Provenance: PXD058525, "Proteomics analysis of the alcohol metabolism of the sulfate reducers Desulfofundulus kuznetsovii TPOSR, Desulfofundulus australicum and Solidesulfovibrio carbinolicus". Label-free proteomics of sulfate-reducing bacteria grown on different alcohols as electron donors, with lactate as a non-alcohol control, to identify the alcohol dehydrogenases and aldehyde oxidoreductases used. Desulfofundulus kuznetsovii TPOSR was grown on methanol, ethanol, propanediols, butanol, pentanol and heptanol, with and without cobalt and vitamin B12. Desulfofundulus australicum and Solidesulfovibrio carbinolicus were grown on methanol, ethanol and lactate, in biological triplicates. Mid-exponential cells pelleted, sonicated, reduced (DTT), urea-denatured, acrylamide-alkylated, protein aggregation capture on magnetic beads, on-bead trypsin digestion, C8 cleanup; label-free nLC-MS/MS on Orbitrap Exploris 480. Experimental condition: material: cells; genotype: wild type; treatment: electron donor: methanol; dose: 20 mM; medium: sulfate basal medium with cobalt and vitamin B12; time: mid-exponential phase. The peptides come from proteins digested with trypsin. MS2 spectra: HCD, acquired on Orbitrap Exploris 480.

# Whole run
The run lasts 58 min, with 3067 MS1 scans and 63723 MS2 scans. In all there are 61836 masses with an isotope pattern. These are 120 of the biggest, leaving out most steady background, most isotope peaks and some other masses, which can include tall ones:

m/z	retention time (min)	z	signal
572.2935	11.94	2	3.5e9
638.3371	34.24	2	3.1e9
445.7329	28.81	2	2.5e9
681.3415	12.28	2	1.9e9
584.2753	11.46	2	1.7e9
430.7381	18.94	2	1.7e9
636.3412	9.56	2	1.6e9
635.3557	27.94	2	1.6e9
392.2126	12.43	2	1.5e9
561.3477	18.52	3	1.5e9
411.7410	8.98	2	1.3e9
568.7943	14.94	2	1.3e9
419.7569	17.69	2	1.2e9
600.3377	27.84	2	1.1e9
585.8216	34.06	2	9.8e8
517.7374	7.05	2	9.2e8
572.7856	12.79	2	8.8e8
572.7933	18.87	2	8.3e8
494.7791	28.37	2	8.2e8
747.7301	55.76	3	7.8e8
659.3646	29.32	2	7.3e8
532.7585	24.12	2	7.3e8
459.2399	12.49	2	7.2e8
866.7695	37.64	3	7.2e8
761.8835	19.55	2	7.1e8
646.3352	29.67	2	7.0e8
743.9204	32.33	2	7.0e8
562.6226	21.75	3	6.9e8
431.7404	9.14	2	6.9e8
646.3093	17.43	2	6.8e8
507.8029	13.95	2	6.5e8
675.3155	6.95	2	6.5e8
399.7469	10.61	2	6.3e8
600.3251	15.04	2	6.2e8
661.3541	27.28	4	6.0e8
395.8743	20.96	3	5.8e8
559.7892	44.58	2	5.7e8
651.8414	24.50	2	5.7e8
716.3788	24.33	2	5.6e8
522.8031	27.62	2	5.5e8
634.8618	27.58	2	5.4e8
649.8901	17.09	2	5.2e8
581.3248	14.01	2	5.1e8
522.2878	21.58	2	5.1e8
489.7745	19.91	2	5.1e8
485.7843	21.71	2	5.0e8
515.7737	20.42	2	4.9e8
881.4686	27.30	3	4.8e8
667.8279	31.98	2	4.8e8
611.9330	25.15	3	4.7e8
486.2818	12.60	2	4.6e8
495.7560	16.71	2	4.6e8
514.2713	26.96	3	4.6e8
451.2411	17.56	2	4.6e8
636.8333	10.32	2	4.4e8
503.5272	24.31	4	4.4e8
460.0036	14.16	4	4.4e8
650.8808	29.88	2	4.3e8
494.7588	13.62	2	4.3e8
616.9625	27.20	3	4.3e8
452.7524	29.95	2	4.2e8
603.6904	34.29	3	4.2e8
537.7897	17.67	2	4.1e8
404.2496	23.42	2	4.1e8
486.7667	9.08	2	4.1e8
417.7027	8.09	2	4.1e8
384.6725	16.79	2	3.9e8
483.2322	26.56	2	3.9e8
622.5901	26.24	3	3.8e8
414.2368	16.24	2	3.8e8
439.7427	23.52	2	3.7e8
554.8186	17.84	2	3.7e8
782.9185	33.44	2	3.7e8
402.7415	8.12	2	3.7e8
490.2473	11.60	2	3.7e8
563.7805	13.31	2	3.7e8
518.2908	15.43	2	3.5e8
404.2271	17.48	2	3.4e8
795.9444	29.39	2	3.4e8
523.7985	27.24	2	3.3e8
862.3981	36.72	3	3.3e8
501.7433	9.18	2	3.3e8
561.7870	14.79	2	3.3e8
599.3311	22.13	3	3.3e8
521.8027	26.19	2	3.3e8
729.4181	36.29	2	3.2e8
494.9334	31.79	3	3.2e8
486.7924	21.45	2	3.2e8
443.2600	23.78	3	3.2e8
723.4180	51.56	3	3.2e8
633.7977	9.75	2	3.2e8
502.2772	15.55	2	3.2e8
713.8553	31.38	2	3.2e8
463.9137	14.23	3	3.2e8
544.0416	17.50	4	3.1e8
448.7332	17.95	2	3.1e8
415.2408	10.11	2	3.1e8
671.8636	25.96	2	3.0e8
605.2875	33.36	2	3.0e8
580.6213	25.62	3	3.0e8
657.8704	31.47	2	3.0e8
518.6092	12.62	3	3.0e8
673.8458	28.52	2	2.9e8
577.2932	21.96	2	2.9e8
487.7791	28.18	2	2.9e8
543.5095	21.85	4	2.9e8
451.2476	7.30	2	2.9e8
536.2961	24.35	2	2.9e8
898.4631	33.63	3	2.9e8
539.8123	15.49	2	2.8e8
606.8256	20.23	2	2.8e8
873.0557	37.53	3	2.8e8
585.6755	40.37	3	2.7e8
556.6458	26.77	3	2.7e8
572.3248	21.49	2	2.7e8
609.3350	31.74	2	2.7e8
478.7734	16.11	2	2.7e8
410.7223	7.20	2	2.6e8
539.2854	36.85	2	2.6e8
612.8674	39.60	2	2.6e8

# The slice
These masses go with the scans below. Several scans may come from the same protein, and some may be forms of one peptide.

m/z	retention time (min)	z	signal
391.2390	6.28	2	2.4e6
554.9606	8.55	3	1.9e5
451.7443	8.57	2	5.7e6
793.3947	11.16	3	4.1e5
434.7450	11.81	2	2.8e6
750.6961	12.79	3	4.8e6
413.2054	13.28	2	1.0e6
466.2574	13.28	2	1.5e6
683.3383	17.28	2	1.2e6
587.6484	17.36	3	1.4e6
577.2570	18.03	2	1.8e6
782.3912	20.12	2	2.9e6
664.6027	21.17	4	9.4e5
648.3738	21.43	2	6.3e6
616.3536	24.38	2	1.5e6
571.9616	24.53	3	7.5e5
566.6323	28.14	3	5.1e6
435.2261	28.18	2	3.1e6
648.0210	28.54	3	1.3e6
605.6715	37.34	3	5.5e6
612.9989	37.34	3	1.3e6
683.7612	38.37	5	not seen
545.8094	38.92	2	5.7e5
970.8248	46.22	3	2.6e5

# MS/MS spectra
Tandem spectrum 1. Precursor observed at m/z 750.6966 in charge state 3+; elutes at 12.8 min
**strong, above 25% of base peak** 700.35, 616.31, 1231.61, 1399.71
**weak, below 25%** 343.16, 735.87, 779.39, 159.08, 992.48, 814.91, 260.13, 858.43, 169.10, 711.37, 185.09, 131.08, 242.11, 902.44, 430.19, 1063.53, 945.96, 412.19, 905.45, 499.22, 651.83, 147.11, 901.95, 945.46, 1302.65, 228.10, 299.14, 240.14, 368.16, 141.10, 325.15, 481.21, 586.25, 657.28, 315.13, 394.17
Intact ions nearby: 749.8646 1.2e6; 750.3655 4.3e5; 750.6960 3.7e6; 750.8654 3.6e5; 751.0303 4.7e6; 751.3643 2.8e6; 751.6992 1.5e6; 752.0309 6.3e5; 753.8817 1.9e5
Peak annotations: 147.11 [y1 +K]; 711.37 [y7]; 905.45 [y9 +GH]; 992.48 [y10 +S]; 1063.53 [y11 +A]; 1231.61 [y13 +PA]; 616.31 [y13²⁺]; 1302.65 [y14 +A]; 651.83 [y14²⁺]; 1399.71 [y15 +P]; 700.35 [y15²⁺]; 735.87 [y16²⁺ +A]; 779.39 [y17²⁺ +S]; 814.91 [y18²⁺ +A]; 858.43 [y19²⁺ +S]; 901.95 [y20²⁺ +S]; 945.46 [y21²⁺ +S]; 159.08 [b2 +SA]; 260.13 [b3 +T]; 242.11 [b3-H2O]; 343.16 [b4-H2O]; 430.19 [b5-H2O]; 131.08 [a2]; 141.10 [int. AP-CO]; 169.10 [int. AP]; 240.14 [int. APA]; 945.96 [y21²⁺ 13C]
First choice: SATTSSSASAPAPAASGHGGSYTVK
Probability correct: 0.99

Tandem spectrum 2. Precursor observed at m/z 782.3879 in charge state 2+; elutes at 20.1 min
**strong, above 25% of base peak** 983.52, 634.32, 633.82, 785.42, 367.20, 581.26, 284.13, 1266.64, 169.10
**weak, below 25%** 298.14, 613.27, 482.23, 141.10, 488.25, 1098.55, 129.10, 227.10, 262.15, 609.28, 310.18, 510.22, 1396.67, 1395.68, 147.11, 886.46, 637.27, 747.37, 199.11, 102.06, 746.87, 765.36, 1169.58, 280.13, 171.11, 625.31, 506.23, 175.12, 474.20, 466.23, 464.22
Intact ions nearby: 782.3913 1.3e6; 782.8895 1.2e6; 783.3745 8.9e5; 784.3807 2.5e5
Peak annotations: 175.12 [y1 +R]; 262.15 [y2 +S]; 488.25 [y4 +PE]; 785.42 [y7 +PSL]; 886.46 [y8 +T]; 983.52 [y9 +P]; 1098.55 [y10 +D]; 1169.58 [y11 +A]; 1266.64 [y12 +P]; 633.82 [y12²⁺]; 1395.68 [y13 +E]; 746.87 [y14²⁺ +P]; 169.10 [b2 +AP]; 298.14 [b3 +E]; 466.23 [b5 +PA]; 581.26 [b6 +D]; 625.31 [y12-NH3²⁺]; 280.13 [b3-H2O]; 141.10 [a2]; 171.11 [int. PT-CO]; 199.11 [int. PT]; 227.10 [int. PE]; 284.13 [int. PAD]; 482.23 [int. PADPT]; 510.22 [int. PEPAD]; 102.06 [imm(E)]; 634.32 [y12²⁺ 13C]; 747.37 [y14²⁺ 13C]; 1396.67 [y13 13C]
First choice: APEPADPTPSLPESR
Probability correct: 0.99

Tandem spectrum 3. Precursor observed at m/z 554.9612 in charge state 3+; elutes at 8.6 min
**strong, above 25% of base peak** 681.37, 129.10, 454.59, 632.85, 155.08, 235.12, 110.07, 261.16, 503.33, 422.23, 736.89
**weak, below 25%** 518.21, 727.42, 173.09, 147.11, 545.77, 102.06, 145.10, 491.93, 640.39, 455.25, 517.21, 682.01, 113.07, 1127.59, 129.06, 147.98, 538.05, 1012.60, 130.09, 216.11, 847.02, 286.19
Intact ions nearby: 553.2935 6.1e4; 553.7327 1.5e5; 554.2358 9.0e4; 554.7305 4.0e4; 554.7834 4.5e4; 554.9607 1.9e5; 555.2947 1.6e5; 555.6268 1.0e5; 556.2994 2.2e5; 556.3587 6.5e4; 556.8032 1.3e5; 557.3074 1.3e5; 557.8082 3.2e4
Peak annotations: 147.11 [y1 +K]; 503.33 [y4 +TVR]; 640.39 [y5 +H]; 727.42 [y6 +S]; 1012.60 [y9 +ATI]; 632.85 [y11²⁺ +HD]; 681.37 [y12²⁺ +P]; 454.59 [y12³⁺]; 173.09 [b2 +AT]; 129.10 [y1-H2O]; 130.09 [y1-NH3]; 286.19 [y2-NH3]; 736.89 [y13-H2O²⁺]; 155.08 [b2-H2O]; 145.10 [a2]; 235.12 [int. PH]; 102.06 [imm(E)]; 110.07 [imm(H)]
First choice: ATEPHDATISHTVRK
Probability correct: 0.99

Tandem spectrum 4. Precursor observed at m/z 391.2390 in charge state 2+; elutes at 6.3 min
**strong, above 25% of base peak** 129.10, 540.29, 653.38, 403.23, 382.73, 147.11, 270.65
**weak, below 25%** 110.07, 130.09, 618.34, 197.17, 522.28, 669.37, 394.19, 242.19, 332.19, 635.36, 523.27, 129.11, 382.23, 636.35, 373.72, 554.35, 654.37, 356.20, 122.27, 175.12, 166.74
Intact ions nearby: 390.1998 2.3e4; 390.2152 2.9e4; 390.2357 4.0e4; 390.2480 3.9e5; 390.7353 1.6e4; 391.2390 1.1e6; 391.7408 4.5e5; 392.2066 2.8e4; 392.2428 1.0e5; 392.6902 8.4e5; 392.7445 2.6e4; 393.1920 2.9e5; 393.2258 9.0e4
Peak annotations: 147.11 [y1 +K]; 332.19 [y3 +GQ]; 403.23 [y4 +A]; 540.29 [y5 +H]; 270.65 [y5²⁺]; 653.38 [y6 +L]; 242.19 [b2 +KL]; 635.36 [b6]; 129.10 [y1-H2O]; 130.09 [y1-NH3]; 636.35 [y6-NH3]; 618.34 [b6-NH3]; 382.73 [parent-NH3²⁺]; 394.19 [int. HAGQ]; 110.07 [imm(H)]
First choice: KLHAGQK
Probability correct: 0.99

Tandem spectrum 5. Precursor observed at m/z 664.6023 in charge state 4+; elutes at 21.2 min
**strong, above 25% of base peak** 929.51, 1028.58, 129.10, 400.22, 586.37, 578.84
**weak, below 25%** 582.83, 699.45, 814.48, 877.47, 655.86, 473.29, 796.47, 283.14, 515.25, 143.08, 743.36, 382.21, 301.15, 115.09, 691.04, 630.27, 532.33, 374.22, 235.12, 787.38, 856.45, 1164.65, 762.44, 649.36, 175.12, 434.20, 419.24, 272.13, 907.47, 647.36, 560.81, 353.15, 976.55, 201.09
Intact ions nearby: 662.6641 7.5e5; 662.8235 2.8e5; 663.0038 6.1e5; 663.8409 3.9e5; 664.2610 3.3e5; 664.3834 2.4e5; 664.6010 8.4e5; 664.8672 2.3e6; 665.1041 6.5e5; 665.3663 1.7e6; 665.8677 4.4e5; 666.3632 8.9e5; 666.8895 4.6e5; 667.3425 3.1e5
Peak annotations: 796.47 [y7]; 1164.65 [y11]; 582.83 [y11²⁺]; 691.04 [y20³⁺]; 143.08 [b2 +AA]; 272.13 [b3 +E]; 129.10 [y1-H2O]; 877.47 [b9-H2O]; 115.09 [a2]
First choice: AAEAELPGRGLPEAEPEAAPERVPAK
Probability correct: 0.60
Probably co-isolated: GDKVDDIIVQAR, 2+, precursor 664.87. Ions: 175.12 [y1]; 301.15 [b3]; 374.22 [y3]; 400.22 [b4]; 473.29 [y4]; 515.25 [b5]; 586.37 [y5]; 630.27 [b6]; 699.45 [y6]; 743.36 [b7]; 814.48 [y7]; 856.45 [b8]; 929.51 [y8]; 1028.58 [y9]

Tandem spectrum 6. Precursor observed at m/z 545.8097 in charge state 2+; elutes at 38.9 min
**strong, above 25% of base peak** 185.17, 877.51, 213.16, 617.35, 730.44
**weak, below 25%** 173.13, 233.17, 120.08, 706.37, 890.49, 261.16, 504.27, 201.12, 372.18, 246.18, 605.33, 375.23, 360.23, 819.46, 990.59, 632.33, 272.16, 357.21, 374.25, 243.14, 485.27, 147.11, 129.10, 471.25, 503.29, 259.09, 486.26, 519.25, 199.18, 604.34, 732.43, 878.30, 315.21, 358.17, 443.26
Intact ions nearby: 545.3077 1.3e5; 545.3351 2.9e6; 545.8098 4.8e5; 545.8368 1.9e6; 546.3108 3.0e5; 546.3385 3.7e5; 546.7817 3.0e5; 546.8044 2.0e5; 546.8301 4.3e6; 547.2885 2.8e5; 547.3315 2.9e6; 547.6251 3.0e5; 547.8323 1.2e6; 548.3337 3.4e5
Peak annotations: 605.33 [y4]; 706.37 [y5 +T]; 890.49 [y7 +AL]; 201.12 [b2 +SL]; 272.16 [b3 +A]; 819.46 [b7]; 173.13 [a2]; 120.08 [imm(F)]
First choice: SLALTWFPR
Probability correct: 0.99
Probably co-isolated: VIFLLEEVK, 2+, precursor 545.34. Ions: 147.11 [y1]; 213.16 [b2]; 246.18 [y2]; 360.23 [b3]; 375.23 [y3]; 504.27 [y4]; 617.35 [y5]; 730.44 [y6]; 877.51 [y7]; 990.59 [y8]

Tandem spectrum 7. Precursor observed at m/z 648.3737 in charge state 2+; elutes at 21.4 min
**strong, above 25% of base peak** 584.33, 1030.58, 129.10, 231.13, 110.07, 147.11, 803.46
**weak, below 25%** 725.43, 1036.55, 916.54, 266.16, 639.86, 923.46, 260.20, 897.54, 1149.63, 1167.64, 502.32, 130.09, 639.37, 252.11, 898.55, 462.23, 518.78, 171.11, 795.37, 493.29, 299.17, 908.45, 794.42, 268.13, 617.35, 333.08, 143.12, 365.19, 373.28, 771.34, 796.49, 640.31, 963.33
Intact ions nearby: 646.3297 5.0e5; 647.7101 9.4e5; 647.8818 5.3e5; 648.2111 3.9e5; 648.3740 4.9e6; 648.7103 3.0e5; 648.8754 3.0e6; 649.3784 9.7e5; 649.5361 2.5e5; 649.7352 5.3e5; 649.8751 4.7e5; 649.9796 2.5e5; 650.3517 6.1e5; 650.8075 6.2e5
Peak annotations: 147.11 [y1 +K]; 260.20 [y2 +L]; 373.28 [y3 +L]; 502.32 [y4 +E]; 617.35 [y5 +D]; 803.46 [y7 +SV]; 916.54 [y8 +I]; 1030.58 [y9 +N]; 1167.64 [y10 +H]; 584.33 [y10²⁺]; 266.16 [b2 +KH]; 493.29 [b4 +NI]; 794.42 [b7 +SVD]; 923.46 [b8 +E]; 462.23 [b8²⁺]; 1036.55 [b9 +L]; 518.78 [b9²⁺]; 1149.63 [b10 +L]; 129.10 [y1-H2O]; 130.09 [y1-NH3]; 639.37 [parent-H2O²⁺]; 639.86 [parent-NH3²⁺]; 252.11 [int. HN]; 365.19 [int. HNI]; 110.07 [imm(H)]
First choice: KHNISVDELLK
Probability correct: 0.99

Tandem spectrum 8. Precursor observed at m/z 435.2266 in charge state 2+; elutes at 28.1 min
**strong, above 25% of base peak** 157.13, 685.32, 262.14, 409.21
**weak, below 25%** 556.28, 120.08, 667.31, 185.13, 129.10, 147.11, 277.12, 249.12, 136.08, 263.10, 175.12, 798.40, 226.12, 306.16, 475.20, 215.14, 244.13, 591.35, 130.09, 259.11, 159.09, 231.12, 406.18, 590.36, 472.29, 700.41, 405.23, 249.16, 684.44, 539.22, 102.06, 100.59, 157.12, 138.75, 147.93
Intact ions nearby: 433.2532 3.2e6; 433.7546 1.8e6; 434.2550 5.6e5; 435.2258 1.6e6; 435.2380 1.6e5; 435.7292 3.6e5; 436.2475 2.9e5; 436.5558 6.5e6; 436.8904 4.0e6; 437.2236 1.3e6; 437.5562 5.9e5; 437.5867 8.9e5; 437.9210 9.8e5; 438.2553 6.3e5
Peak annotations: 147.11 [y1 +K]; 262.14 [y2 +D]; 409.21 [y3 +F]; 556.28 [y4 +F]; 685.32 [y5 +E]; 798.40 [y6 +I]; 185.13 [b2 +AI]; 129.10 [y1-H2O]; 130.09 [y1-NH3]; 244.13 [y2-H2O]; 667.31 [y5-H2O]; 157.13 [a2]; 249.12 [int. EF-CO]; 259.11 [int. EF-H2O]; 263.10 [int. FD]; 277.12 [int. EF]; 539.22 [int. EFFD]; 102.06 [imm(E)]; 120.08 [imm(F)]
First choice: AIEFFDK
Probability correct: 0.99

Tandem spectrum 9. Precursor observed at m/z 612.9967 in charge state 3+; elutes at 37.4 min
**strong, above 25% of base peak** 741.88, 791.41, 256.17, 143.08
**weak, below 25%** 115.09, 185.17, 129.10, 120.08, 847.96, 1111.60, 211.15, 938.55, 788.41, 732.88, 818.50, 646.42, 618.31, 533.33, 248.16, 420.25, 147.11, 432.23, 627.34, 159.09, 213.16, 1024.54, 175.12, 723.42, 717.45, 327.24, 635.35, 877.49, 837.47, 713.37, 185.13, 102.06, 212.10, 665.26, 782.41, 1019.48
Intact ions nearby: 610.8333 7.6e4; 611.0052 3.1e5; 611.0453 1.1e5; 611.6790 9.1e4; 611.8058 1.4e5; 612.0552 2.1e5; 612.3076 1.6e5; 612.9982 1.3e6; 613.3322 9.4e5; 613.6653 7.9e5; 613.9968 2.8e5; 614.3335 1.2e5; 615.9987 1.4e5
Peak annotations: 147.11 [y1 +K]; 248.16 [y2 +T]; 420.25 [y4 +TA]; 533.33 [y5 +L]; 646.42 [y6 +L]; 717.45 [y7 +A]; 818.50 [y8 +T]; 1111.60 [y11 +AAE[+21.9819]]; 627.34 [y13²⁺ +AA]; 713.37 [y15²⁺ +GD]; 741.88 [y16²⁺ +G]; 791.41 [y17²⁺ +V]; 143.08 [b2 +AA]; 256.17 [b3 +L]; 1019.48 [b12]; 129.10 [y1-H2O]; 732.88 [y16-H2O²⁺]; 782.41 [y17-H2O²⁺]; 115.09 [a2]; 185.13 [int. AL]; 185.17 [int. LV-CO]; 213.16 [int. LV]
First choice: AALVGGDAAAAETALLTATK and a sodium ion in place of a proton (+21.982 Da), position not fixed by the fragments
Probability correct: 0.90

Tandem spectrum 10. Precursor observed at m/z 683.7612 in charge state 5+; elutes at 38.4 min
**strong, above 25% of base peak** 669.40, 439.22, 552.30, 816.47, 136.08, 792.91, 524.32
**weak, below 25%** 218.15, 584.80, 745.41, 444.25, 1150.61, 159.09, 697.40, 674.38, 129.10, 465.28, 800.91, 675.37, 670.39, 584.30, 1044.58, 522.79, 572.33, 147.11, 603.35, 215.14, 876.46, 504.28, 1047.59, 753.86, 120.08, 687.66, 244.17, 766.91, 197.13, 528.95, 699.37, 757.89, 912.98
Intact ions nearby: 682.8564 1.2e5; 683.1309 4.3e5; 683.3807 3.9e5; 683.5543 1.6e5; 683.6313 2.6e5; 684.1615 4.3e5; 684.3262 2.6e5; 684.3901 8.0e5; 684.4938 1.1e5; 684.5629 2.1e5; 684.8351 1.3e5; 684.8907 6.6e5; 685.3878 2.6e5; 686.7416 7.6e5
Peak annotations: -
First choice: not identified

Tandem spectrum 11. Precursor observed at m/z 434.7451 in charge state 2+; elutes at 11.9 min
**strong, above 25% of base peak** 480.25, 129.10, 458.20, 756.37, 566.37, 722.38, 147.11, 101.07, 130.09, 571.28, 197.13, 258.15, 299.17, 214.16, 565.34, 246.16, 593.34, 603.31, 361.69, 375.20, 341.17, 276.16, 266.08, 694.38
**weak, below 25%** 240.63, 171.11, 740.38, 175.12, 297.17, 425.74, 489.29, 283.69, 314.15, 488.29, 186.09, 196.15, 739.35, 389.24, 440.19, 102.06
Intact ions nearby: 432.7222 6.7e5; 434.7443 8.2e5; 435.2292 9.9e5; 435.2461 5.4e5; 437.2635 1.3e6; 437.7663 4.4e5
Peak annotations: -
First choice: not identified

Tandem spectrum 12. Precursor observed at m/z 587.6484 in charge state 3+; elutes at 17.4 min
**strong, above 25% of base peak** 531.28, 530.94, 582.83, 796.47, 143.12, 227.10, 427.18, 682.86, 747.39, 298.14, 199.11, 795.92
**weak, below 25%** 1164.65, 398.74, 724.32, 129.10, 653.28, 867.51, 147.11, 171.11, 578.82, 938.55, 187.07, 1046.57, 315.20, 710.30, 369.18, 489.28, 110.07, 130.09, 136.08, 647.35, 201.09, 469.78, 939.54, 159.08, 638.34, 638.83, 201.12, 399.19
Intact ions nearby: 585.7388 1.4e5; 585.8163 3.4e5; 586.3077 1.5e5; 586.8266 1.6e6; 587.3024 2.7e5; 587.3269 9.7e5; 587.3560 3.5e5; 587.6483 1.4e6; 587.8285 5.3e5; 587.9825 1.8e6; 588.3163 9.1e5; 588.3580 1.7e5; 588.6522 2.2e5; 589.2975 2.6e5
Peak annotations: 147.11 [y1 +K]; 315.20 [y3 +PA]; 796.47 [y7]; 398.74 [y7²⁺]; 867.51 [y8 +A]; 938.55 [y9 +A]; 469.78 [y9²⁺]; 1164.65 [y11 +PE]; 582.83 [y11²⁺]; 647.35 [y12²⁺ +E]; 682.86 [y13²⁺ +A]; 747.39 [y14²⁺ +E]; 795.92 [y15²⁺ +P]; 530.94 [y15³⁺]; 171.11 [b2 +GL]; 129.10 [y1-H2O]; 130.09 [y1-NH3]; 201.12 [y2-NH3]; 638.34 [y12-H2O²⁺]; 638.83 [y12-NH3²⁺]; 143.12 [a2]; 199.11 [int. PE-CO]; 201.09 [int. EA]; 227.10 [int. PE]; 298.14 [int. PEA]; 369.18 [int. PEAA]; 427.18 [int. PEAE]; 653.28 [int. PEAEPE]; 531.28 [y15³⁺ 13C]
First choice: GLPEAEPEAAPERVPAK
Probability correct: 0.99

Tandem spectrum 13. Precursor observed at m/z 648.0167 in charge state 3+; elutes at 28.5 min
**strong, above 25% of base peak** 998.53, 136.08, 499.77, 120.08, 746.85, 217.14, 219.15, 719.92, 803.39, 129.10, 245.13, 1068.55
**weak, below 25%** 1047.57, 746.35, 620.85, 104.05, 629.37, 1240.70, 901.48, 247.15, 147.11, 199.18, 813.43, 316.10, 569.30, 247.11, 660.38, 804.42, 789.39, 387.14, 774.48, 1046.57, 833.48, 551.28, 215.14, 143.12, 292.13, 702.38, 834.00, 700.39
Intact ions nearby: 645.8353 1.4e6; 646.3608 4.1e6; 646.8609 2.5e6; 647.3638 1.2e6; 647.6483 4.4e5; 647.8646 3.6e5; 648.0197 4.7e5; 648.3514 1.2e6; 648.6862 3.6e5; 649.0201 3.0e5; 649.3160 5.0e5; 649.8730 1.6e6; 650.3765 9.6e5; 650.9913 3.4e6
Peak annotations: 147.11 [y1 +K]; 629.37 [y6]; 901.48 [y10]; 998.53 [y11 +P]; 499.77 [y11²⁺]; 245.13 [b2 +ML]; 129.10 [y1-H2O]; 813.43 [b8-H2O]; 217.14 [a2]; 104.05 [imm(M)]
First choice: MLIGDSLTIPGGSAPAKADK
Probability correct: 0.90

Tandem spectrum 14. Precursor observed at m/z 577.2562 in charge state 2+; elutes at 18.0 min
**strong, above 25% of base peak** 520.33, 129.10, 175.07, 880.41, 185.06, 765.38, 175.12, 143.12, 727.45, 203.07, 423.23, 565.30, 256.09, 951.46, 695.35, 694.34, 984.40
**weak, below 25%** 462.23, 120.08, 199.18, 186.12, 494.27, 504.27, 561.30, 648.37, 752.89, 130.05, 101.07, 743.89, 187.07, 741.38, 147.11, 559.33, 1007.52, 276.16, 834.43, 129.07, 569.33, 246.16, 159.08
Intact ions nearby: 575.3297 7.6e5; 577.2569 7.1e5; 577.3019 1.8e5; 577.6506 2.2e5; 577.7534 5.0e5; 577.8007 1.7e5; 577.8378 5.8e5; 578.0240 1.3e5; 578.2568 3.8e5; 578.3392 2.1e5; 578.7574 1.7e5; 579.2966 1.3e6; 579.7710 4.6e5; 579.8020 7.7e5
Peak annotations: 147.11 [y1 +K]; 276.16 [y2 +E]; 423.23 [y3 +F]; 494.27 [y4 +A]; 565.30 [y5 +A]; 694.34 [y6 +E]; 765.38 [y7 +A]; 880.41 [y8 +D]; 951.46 [y9 +A]; 203.07 [b2 +DS]; 129.10 [y1-H2O]; 185.06 [b2-H2O]; 256.09 [b3-H2O]; 175.07 [a2]; 159.08 [int. SA]; 187.07 [int. AD]; 120.08 [imm(F)]
First choice: DSADAEAAFEK
Probability correct: 0.99

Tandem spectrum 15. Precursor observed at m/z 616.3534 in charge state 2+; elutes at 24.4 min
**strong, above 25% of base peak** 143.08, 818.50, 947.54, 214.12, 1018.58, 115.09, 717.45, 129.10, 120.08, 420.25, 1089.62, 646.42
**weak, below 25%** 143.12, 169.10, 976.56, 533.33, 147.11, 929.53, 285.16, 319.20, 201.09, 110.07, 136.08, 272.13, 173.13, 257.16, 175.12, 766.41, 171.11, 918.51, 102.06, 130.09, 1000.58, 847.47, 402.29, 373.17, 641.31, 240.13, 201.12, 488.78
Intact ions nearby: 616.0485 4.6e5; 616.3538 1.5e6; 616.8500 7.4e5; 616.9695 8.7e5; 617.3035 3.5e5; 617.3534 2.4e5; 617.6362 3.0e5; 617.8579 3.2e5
Against scan 9, this peptide measures about 605.28 Da lighter. Recurring here: that scan's b2, y1, y4, y5, y6, y7 and y8.
Peak annotations: 147.11 [y1 +K]; 319.20 [y3 +AT]; 420.25 [y4 +T]; 533.33 [y5 +L]; 646.42 [y6 +L]; 717.45 [y7 +A]; 818.50 [y8 +T]; 947.54 [y9 +E]; 1018.58 [y10 +A]; 1089.62 [y11 +A]; 143.08 [b2 +AA]; 214.12 [b3 +A]; 285.16 [b4 +A]; 129.10 [y1-H2O]; 130.09 [y1-NH3]; 929.53 [y9-H2O]; 1000.58 [y10-H2O]; 115.09 [a2]; 257.16 [a4]; 201.09 [int. AE]; 272.13 [int. AAE]; 373.17 [int. AAET]; 102.06 [imm(E)]
First choice: AAAAETALLTATK
Probability correct: 0.99

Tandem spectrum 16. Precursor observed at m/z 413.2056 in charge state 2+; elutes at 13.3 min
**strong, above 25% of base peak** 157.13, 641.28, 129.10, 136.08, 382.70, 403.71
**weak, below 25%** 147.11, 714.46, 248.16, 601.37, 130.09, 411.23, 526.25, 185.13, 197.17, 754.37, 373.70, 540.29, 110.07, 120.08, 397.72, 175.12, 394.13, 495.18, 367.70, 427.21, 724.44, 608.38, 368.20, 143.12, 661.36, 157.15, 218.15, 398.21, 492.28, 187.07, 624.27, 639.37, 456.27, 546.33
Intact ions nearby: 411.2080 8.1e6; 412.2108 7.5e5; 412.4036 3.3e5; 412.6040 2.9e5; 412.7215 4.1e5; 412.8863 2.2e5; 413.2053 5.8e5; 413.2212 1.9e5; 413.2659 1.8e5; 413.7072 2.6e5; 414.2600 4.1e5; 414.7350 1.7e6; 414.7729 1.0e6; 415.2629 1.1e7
Peak annotations: 147.11 [y1 +K]; 248.16 [y2 +T]; 411.23 [y3 +Y]; 526.25 [y4 +D]; 641.28 [y5 +D]; 754.37 [y6 +I]; 185.13 [b2 +AI]; 129.10 [y1-H2O]; 130.09 [y1-NH3]; 157.13 [a2]; 394.13 [int. DDY]; 495.18 [int. DDYT]; 136.08 [imm(Y)]
First choice: AIDDYTK
Probability correct: 0.99

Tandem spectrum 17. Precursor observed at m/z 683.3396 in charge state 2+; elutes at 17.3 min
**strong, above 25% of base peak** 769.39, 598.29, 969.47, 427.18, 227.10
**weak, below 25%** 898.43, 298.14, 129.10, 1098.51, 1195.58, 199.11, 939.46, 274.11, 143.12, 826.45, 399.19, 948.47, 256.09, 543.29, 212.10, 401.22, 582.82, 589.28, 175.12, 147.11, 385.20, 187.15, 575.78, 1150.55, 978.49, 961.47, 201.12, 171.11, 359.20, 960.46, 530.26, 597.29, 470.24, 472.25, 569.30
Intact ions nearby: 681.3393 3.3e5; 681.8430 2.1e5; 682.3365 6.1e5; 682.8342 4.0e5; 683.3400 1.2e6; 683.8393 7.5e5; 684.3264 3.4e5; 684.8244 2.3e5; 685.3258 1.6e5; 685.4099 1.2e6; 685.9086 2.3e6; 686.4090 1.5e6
Relative to scan 12, this peptide measures about 395.26 Da lighter. Recurring here: that scan's b2. Moved by the same mass, divided by the ion's charge: scan 12's y7 to 401.22 (y3 here), y8 to 472.25 (y4 here), y9 to 543.29 (y5 here), y11 to 769.39 (y7 here), y11²⁺ to 385.20 (y7²⁺ here).
Peak annotations: 175.12 [y1 +R]; 401.22 [y3 +PE]; 472.25 [y4 +A]; 543.29 [y5 +A]; 769.39 [y7 +PE]; 385.20 [y7²⁺]; 898.43 [y8 +E]; 969.47 [y9 +A]; 1098.51 [y10 +E]; 598.29 [y11²⁺ +P]; 171.11 [b2 +GL]; 597.29 [b6]; 589.28 [y11-H2O²⁺]; 143.12 [a2]; 569.30 [a6]; 199.11 [int. PE-CO]; 227.10 [int. PE]; 298.14 [int. PEA]; 427.18 [int. PEAE]
First choice: GLPEAEPEAAPER
Probability correct: 0.99

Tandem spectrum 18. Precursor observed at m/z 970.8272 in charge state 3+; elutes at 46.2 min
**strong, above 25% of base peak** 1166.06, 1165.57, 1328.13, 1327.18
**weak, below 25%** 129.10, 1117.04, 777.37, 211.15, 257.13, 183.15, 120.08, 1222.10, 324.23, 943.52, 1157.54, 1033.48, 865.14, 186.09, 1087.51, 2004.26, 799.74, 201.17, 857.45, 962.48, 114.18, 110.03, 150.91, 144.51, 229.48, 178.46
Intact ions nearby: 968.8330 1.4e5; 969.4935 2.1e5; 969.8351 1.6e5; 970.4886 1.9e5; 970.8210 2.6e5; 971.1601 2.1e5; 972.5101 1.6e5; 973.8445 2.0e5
Peak annotations: 1117.04 [y21²⁺]; 1165.57 [y22²⁺ +P]; 1222.10 [y23²⁺ +L]; 1327.18 [y25²⁺ +PI]; 186.09 [b2 +NA]; 257.13 [b3 +A]; 324.23 [int. PIL]; 120.08 [imm(F)]; 1166.06 [y22²⁺ 13C]
First choice: NAAPILPPAAFSAYFRPDAAFGEMAASR as its M+1 isotope
Probability correct: 0.60

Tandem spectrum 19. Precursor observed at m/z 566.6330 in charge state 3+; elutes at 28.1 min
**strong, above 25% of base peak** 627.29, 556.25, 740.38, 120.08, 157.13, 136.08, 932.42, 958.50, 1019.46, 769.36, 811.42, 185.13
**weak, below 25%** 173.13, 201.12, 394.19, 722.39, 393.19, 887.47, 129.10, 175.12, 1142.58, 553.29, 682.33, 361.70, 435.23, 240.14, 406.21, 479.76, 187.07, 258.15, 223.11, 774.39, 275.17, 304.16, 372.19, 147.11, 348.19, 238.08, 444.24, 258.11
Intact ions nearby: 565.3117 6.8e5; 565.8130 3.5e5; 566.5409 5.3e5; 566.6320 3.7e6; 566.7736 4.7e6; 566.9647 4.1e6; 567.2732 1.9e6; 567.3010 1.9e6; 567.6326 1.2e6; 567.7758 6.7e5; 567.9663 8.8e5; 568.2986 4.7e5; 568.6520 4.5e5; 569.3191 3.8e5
Peak annotations: 175.12 [y1 +R]; 393.19 [y3 +SM]; 556.25 [y4 +Y]; 627.29 [y5 +A]; 811.42 [y7 +AL]; 406.21 [y7²⁺]; 1142.58 [y10 +PSF]; 185.13 [b2 +AI]; 887.47 [b8]; 444.24 [b8²⁺]; 958.50 [b9 +A]; 479.76 [b9²⁺]; 722.39 [b7-H2O]; 361.70 [b7-H2O²⁺]; 435.23 [b8-H2O²⁺]; 157.13 [a2]; 240.14 [int. EK-H2O]; 258.15 [int. EK]; 348.19 [int. LAY]; 372.19 [int. EKN]; 120.08 [imm(F)]; 136.08 [imm(Y)]
First choice: AIEKNPSFALAYSMR
Probability correct: 0.99
Probably co-isolated: LSYSEFMQK, 2+, precursor 566.77. Ions: 147.11 [y1]; 201.12 [b2]; 275.17 [y2]; 553.29 [y4]; 682.33 [y5]; 769.36 [y6]; 932.42 [y7]; 1019.46 [y8]

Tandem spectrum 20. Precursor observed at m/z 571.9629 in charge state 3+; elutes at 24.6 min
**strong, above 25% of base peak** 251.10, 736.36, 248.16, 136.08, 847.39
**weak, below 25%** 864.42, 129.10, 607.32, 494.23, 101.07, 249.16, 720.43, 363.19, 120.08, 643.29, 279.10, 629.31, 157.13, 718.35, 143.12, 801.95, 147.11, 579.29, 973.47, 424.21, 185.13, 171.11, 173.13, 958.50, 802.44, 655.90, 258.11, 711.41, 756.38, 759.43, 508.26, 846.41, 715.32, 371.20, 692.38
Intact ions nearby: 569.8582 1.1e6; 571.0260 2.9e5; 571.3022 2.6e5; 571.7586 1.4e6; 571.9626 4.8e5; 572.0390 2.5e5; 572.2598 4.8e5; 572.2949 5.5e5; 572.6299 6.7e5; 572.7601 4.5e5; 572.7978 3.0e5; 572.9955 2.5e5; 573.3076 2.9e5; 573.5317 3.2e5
Relative to scan 19, the neutral mass is about 15.99 Da heavier. The peaks in common include that scan's b2 and b9. Shifted by that mass: that scan's y5 to 643.29.
Peak annotations: 643.29 [y5]; 756.38 [y6 +L]; 185.13 [b2 +AI]; 958.50 [b9]; 157.13 [a2]; 120.08 [imm(F)]; 136.08 [imm(Y)]
First choice: AIEKNPSFALAYSM[+15.9949]R
Probability correct: 0.60

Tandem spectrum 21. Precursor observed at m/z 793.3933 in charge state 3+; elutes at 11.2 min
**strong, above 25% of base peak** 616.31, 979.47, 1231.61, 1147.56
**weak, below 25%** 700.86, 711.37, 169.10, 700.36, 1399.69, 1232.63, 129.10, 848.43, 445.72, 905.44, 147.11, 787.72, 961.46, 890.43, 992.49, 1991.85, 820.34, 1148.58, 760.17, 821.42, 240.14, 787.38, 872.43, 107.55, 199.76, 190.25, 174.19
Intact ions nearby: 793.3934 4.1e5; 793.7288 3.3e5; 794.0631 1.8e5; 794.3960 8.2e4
Relative to scan 1, this peptide measures about 128.09 Da heavier. Shared peaks include scan 1's y1, y7, y9, y10, y13, y13²⁺, y15 and y15²⁺.
Peak annotations: 147.11 [y1 +K]; 711.37 [y7]; 848.43 [y8 +H]; 905.44 [y9 +G]; 992.49 [y10 +S]; 1231.61 [y13 +PAA]; 616.31 [y13²⁺]; 1399.69 [y15 +PA]; 700.36 [y15²⁺]; 821.42 [b9]; 979.47 [b11 +SA]; 1147.56 [b13 +PA]; 129.10 [y1-H2O]; 890.43 [b10-H2O]; 445.72 [b10-H2O²⁺]; 961.46 [b11-H2O]; 787.38 [parent-H2O³⁺]; 787.72 [parent-NH3³⁺]; 169.10 [int. AP]; 700.86 [y15²⁺ 13C]
First choice: KSATTSSSASAPAPAASGHGGSYTVK
Probability correct: 0.90

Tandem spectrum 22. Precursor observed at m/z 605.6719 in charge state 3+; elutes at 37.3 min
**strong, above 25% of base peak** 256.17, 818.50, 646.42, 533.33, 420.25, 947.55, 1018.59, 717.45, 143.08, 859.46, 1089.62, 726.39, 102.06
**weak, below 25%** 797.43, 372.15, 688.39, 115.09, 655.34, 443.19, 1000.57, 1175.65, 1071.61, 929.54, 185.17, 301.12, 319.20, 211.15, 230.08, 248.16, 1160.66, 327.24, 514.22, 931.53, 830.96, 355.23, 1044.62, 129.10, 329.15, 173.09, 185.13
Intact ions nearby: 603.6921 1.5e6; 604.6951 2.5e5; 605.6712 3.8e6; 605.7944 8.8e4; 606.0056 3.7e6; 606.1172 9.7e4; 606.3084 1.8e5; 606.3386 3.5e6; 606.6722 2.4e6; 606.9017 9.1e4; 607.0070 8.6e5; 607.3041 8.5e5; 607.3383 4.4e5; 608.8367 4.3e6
Relative to scan 9, this peptide measures about 21.97 Da lighter. Recurring here: scan 9's b2, b3, y2, y4, y5, y6, y7 and y8. Moved by the same mass: scan 9's y11 to 1089.62.
Peak annotations: 248.16 [y2 +TK]; 319.20 [y3 +A]; 420.25 [y4 +T]; 533.33 [y5 +L]; 646.42 [y6 +L]; 717.45 [y7 +A]; 818.50 [y8 +T]; 947.55 [y9 +E]; 1018.59 [y10 +A]; 1089.62 [y11 +A]; 1160.66 [y12 +A]; 143.08 [b2 +AA]; 256.17 [b3 +L]; 355.23 [b4 +V]; 655.34 [b8]; 726.39 [b9 +A]; 797.43 [b10 +A]; 129.10 [y1-H2O]; 929.54 [y9-H2O]; 1000.57 [y10-H2O]; 1071.61 [y11-H2O]; 115.09 [a2]; 327.24 [a4]; 173.09 [int. TA]; 185.13 [int. AL]; 230.08 [int. GGD]; 301.12 [int. GGDA]; 329.15 [int. VGGD]; 102.06 [imm(E)]
First choice: AALVGGDAAAAETALLTATK
Probability correct: 0.99

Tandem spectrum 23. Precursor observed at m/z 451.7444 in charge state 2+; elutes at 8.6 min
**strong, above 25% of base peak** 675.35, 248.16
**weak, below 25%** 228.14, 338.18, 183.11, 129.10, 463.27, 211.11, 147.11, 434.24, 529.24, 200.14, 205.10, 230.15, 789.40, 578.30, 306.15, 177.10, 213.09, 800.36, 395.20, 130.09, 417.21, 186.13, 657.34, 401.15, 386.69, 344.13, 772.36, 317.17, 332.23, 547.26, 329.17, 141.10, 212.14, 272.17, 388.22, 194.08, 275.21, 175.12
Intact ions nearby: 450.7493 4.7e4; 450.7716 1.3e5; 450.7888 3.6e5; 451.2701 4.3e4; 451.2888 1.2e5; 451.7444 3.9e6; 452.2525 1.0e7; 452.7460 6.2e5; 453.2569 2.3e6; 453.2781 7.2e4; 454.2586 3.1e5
Peak annotations: 147.11 [y1 +K]; 275.21 [y2 +K]; 332.23 [y3 +G]; 463.27 [y4 +M]; 578.30 [y5 +D]; 675.35 [y6 +P]; 338.18 [y6²⁺]; 789.40 [y7 +N]; 395.20 [y7²⁺]; 228.14 [b2 +LN]; 129.10 [y1-H2O]; 130.09 [y1-NH3]; 657.34 [y6-H2O]; 329.17 [y6-H2O²⁺]; 386.69 [y7-NH3²⁺]; 211.11 [b2-NH3]; 200.14 [a2]; 186.13 [int. GK]; 213.09 [int. PD]; 317.17 [int. MGK]; 344.13 [int. PDM]; 401.15 [int. PDMG]; 529.24 [int. PDMGK]
First choice: LNPDMGKK
Probability correct: 0.99

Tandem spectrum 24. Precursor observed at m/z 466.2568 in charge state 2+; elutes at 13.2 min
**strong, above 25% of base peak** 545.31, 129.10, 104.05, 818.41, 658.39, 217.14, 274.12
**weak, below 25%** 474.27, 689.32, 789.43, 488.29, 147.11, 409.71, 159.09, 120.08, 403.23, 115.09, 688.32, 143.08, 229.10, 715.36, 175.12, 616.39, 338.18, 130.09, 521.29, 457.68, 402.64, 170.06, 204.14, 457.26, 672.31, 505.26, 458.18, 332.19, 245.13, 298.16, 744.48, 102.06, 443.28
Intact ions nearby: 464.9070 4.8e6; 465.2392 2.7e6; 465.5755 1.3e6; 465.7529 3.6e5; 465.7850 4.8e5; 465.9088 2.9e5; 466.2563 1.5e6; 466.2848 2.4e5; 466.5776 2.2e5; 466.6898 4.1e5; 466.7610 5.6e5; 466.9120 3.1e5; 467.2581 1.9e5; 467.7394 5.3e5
Peak annotations: 147.11 [y1 +K]; 204.14 [y2 +G]; 332.19 [y3 +Q]; 403.23 [y4 +A]; 474.27 [y5 +A]; 545.31 [y6 +A]; 658.39 [y7 +I]; 789.43 [y8 +M]; 143.08 [b2 +AA]; 274.12 [b3 +M]; 129.10 [y1-H2O]; 130.09 [y1-NH3]; 115.09 [a2]; 217.14 [int. MI-CO]; 245.13 [int. MI]; 104.05 [imm(M)]
First choice: AAMIAAAQGK
Probability correct: 0.99

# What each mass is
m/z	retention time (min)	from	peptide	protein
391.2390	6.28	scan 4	KLHAGQK	Peptidoglycan-binding protein (A0A4P6HJ27)
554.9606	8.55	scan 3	ATEPHDATISHTVRK	Peptidoglycan-binding protein (A0A4P6HJ27)
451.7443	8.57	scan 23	LNPDMGKK	Peptidoglycan-binding protein (A0A4P6HJ27)
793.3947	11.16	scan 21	KSATTSSSASAPAPAASGHGGSYTVK	Peptidoglycan-binding protein (A0A4P6HJ27)
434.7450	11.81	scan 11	no label	-
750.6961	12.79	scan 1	SATTSSSASAPAPAASGHGGSYTVK	Peptidoglycan-binding protein (A0A4P6HJ27)
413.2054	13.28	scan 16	AIDDYTK	Peptidoglycan-binding protein (A0A4P6HJ27)
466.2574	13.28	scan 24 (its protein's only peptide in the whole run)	AAMIAAAQGK	Toxin-antitoxin system HicB family antitoxin (A0A4P6HME8) (rests on one peptide)
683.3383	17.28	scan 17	GLPEAEPEAAPER	Peptidoglycan-binding protein (A0A4P6HJ27)
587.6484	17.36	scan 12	GLPEAEPEAAPERVPAK	Peptidoglycan-binding protein (A0A4P6HJ27)
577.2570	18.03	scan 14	DSADAEAAFEK	Peptidoglycan-binding protein (A0A4P6HJ27)
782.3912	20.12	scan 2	APEPADPTPSLPESR	Peptidoglycan-binding protein (A0A4P6HJ27)
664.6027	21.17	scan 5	AAEAELPGRGLPEAEPEAAPERVPAK (uncertain)	Peptidoglycan-binding protein (A0A4P6HJ27), if the peptide is right
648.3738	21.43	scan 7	KHNISVDELLK	Peptidoglycan-binding protein (A0A4P6HJ27)
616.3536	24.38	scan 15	AAAAETALLTATK	rpsT
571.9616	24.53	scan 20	AIEKNPSFALAYSM[+15.9949]R (uncertain)	Peptidoglycan-binding protein (A0A4P6HJ27), if the peptide is right
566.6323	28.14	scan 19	AIEKNPSFALAYSMR	Peptidoglycan-binding protein (A0A4P6HJ27)
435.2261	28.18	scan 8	AIEFFDK	Peptidoglycan-binding protein (A0A4P6HJ27)
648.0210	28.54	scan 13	MLIGDSLTIPGGSAPAKADK	Peptidoglycan-binding protein (A0A4P6HJ27)
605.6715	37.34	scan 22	AALVGGDAAAAETALLTATK	rpsT
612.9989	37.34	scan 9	AALVGGDAAAAETALLTATK and a sodium ion in place of a proton (+21.982 Da), position not fixed by the fragments	rpsT
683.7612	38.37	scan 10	no label	-
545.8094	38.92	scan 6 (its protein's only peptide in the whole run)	SLALTWFPR	Glycosyltransferase RgtA/B/C/D-like domain-containing protein (A0A4P6HST0) (rests on one peptide)
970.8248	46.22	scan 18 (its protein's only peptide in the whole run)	NAAPILPPAAFSAYFRPDAAFGEMAASR as its M+1 isotope (uncertain)	Glycosyltransferase RgtA/B/C/D-like domain-containing protein (A0A4P6HST0), if the peptide is right (rests on one peptide)

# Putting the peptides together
- Scans 1, 2, 3, 4, 7, 8, 12, 13, 14, 16, 17, 19, 21 and 23: 14 peptides of Peptidoglycan-binding protein (C3Y92_06160, A0A4P6HJ27, Solidesulfovibrio carbinolicus). These scans cover residues 42-52, 62-81, 116-141, 206-220, 241-254, 274-290, 294-319, 332-338 and 366-387 of its 460 residues. Scans 5 and 20 may belong here too.
- Scans 9, 15 and 22: 2 peptides of Small ribosomal subunit protein bS20 (rpsT, A0A4P6HLR1, Solidesulfovibrio carbinolicus). These scans cover residues 37-56 of its 89 residues.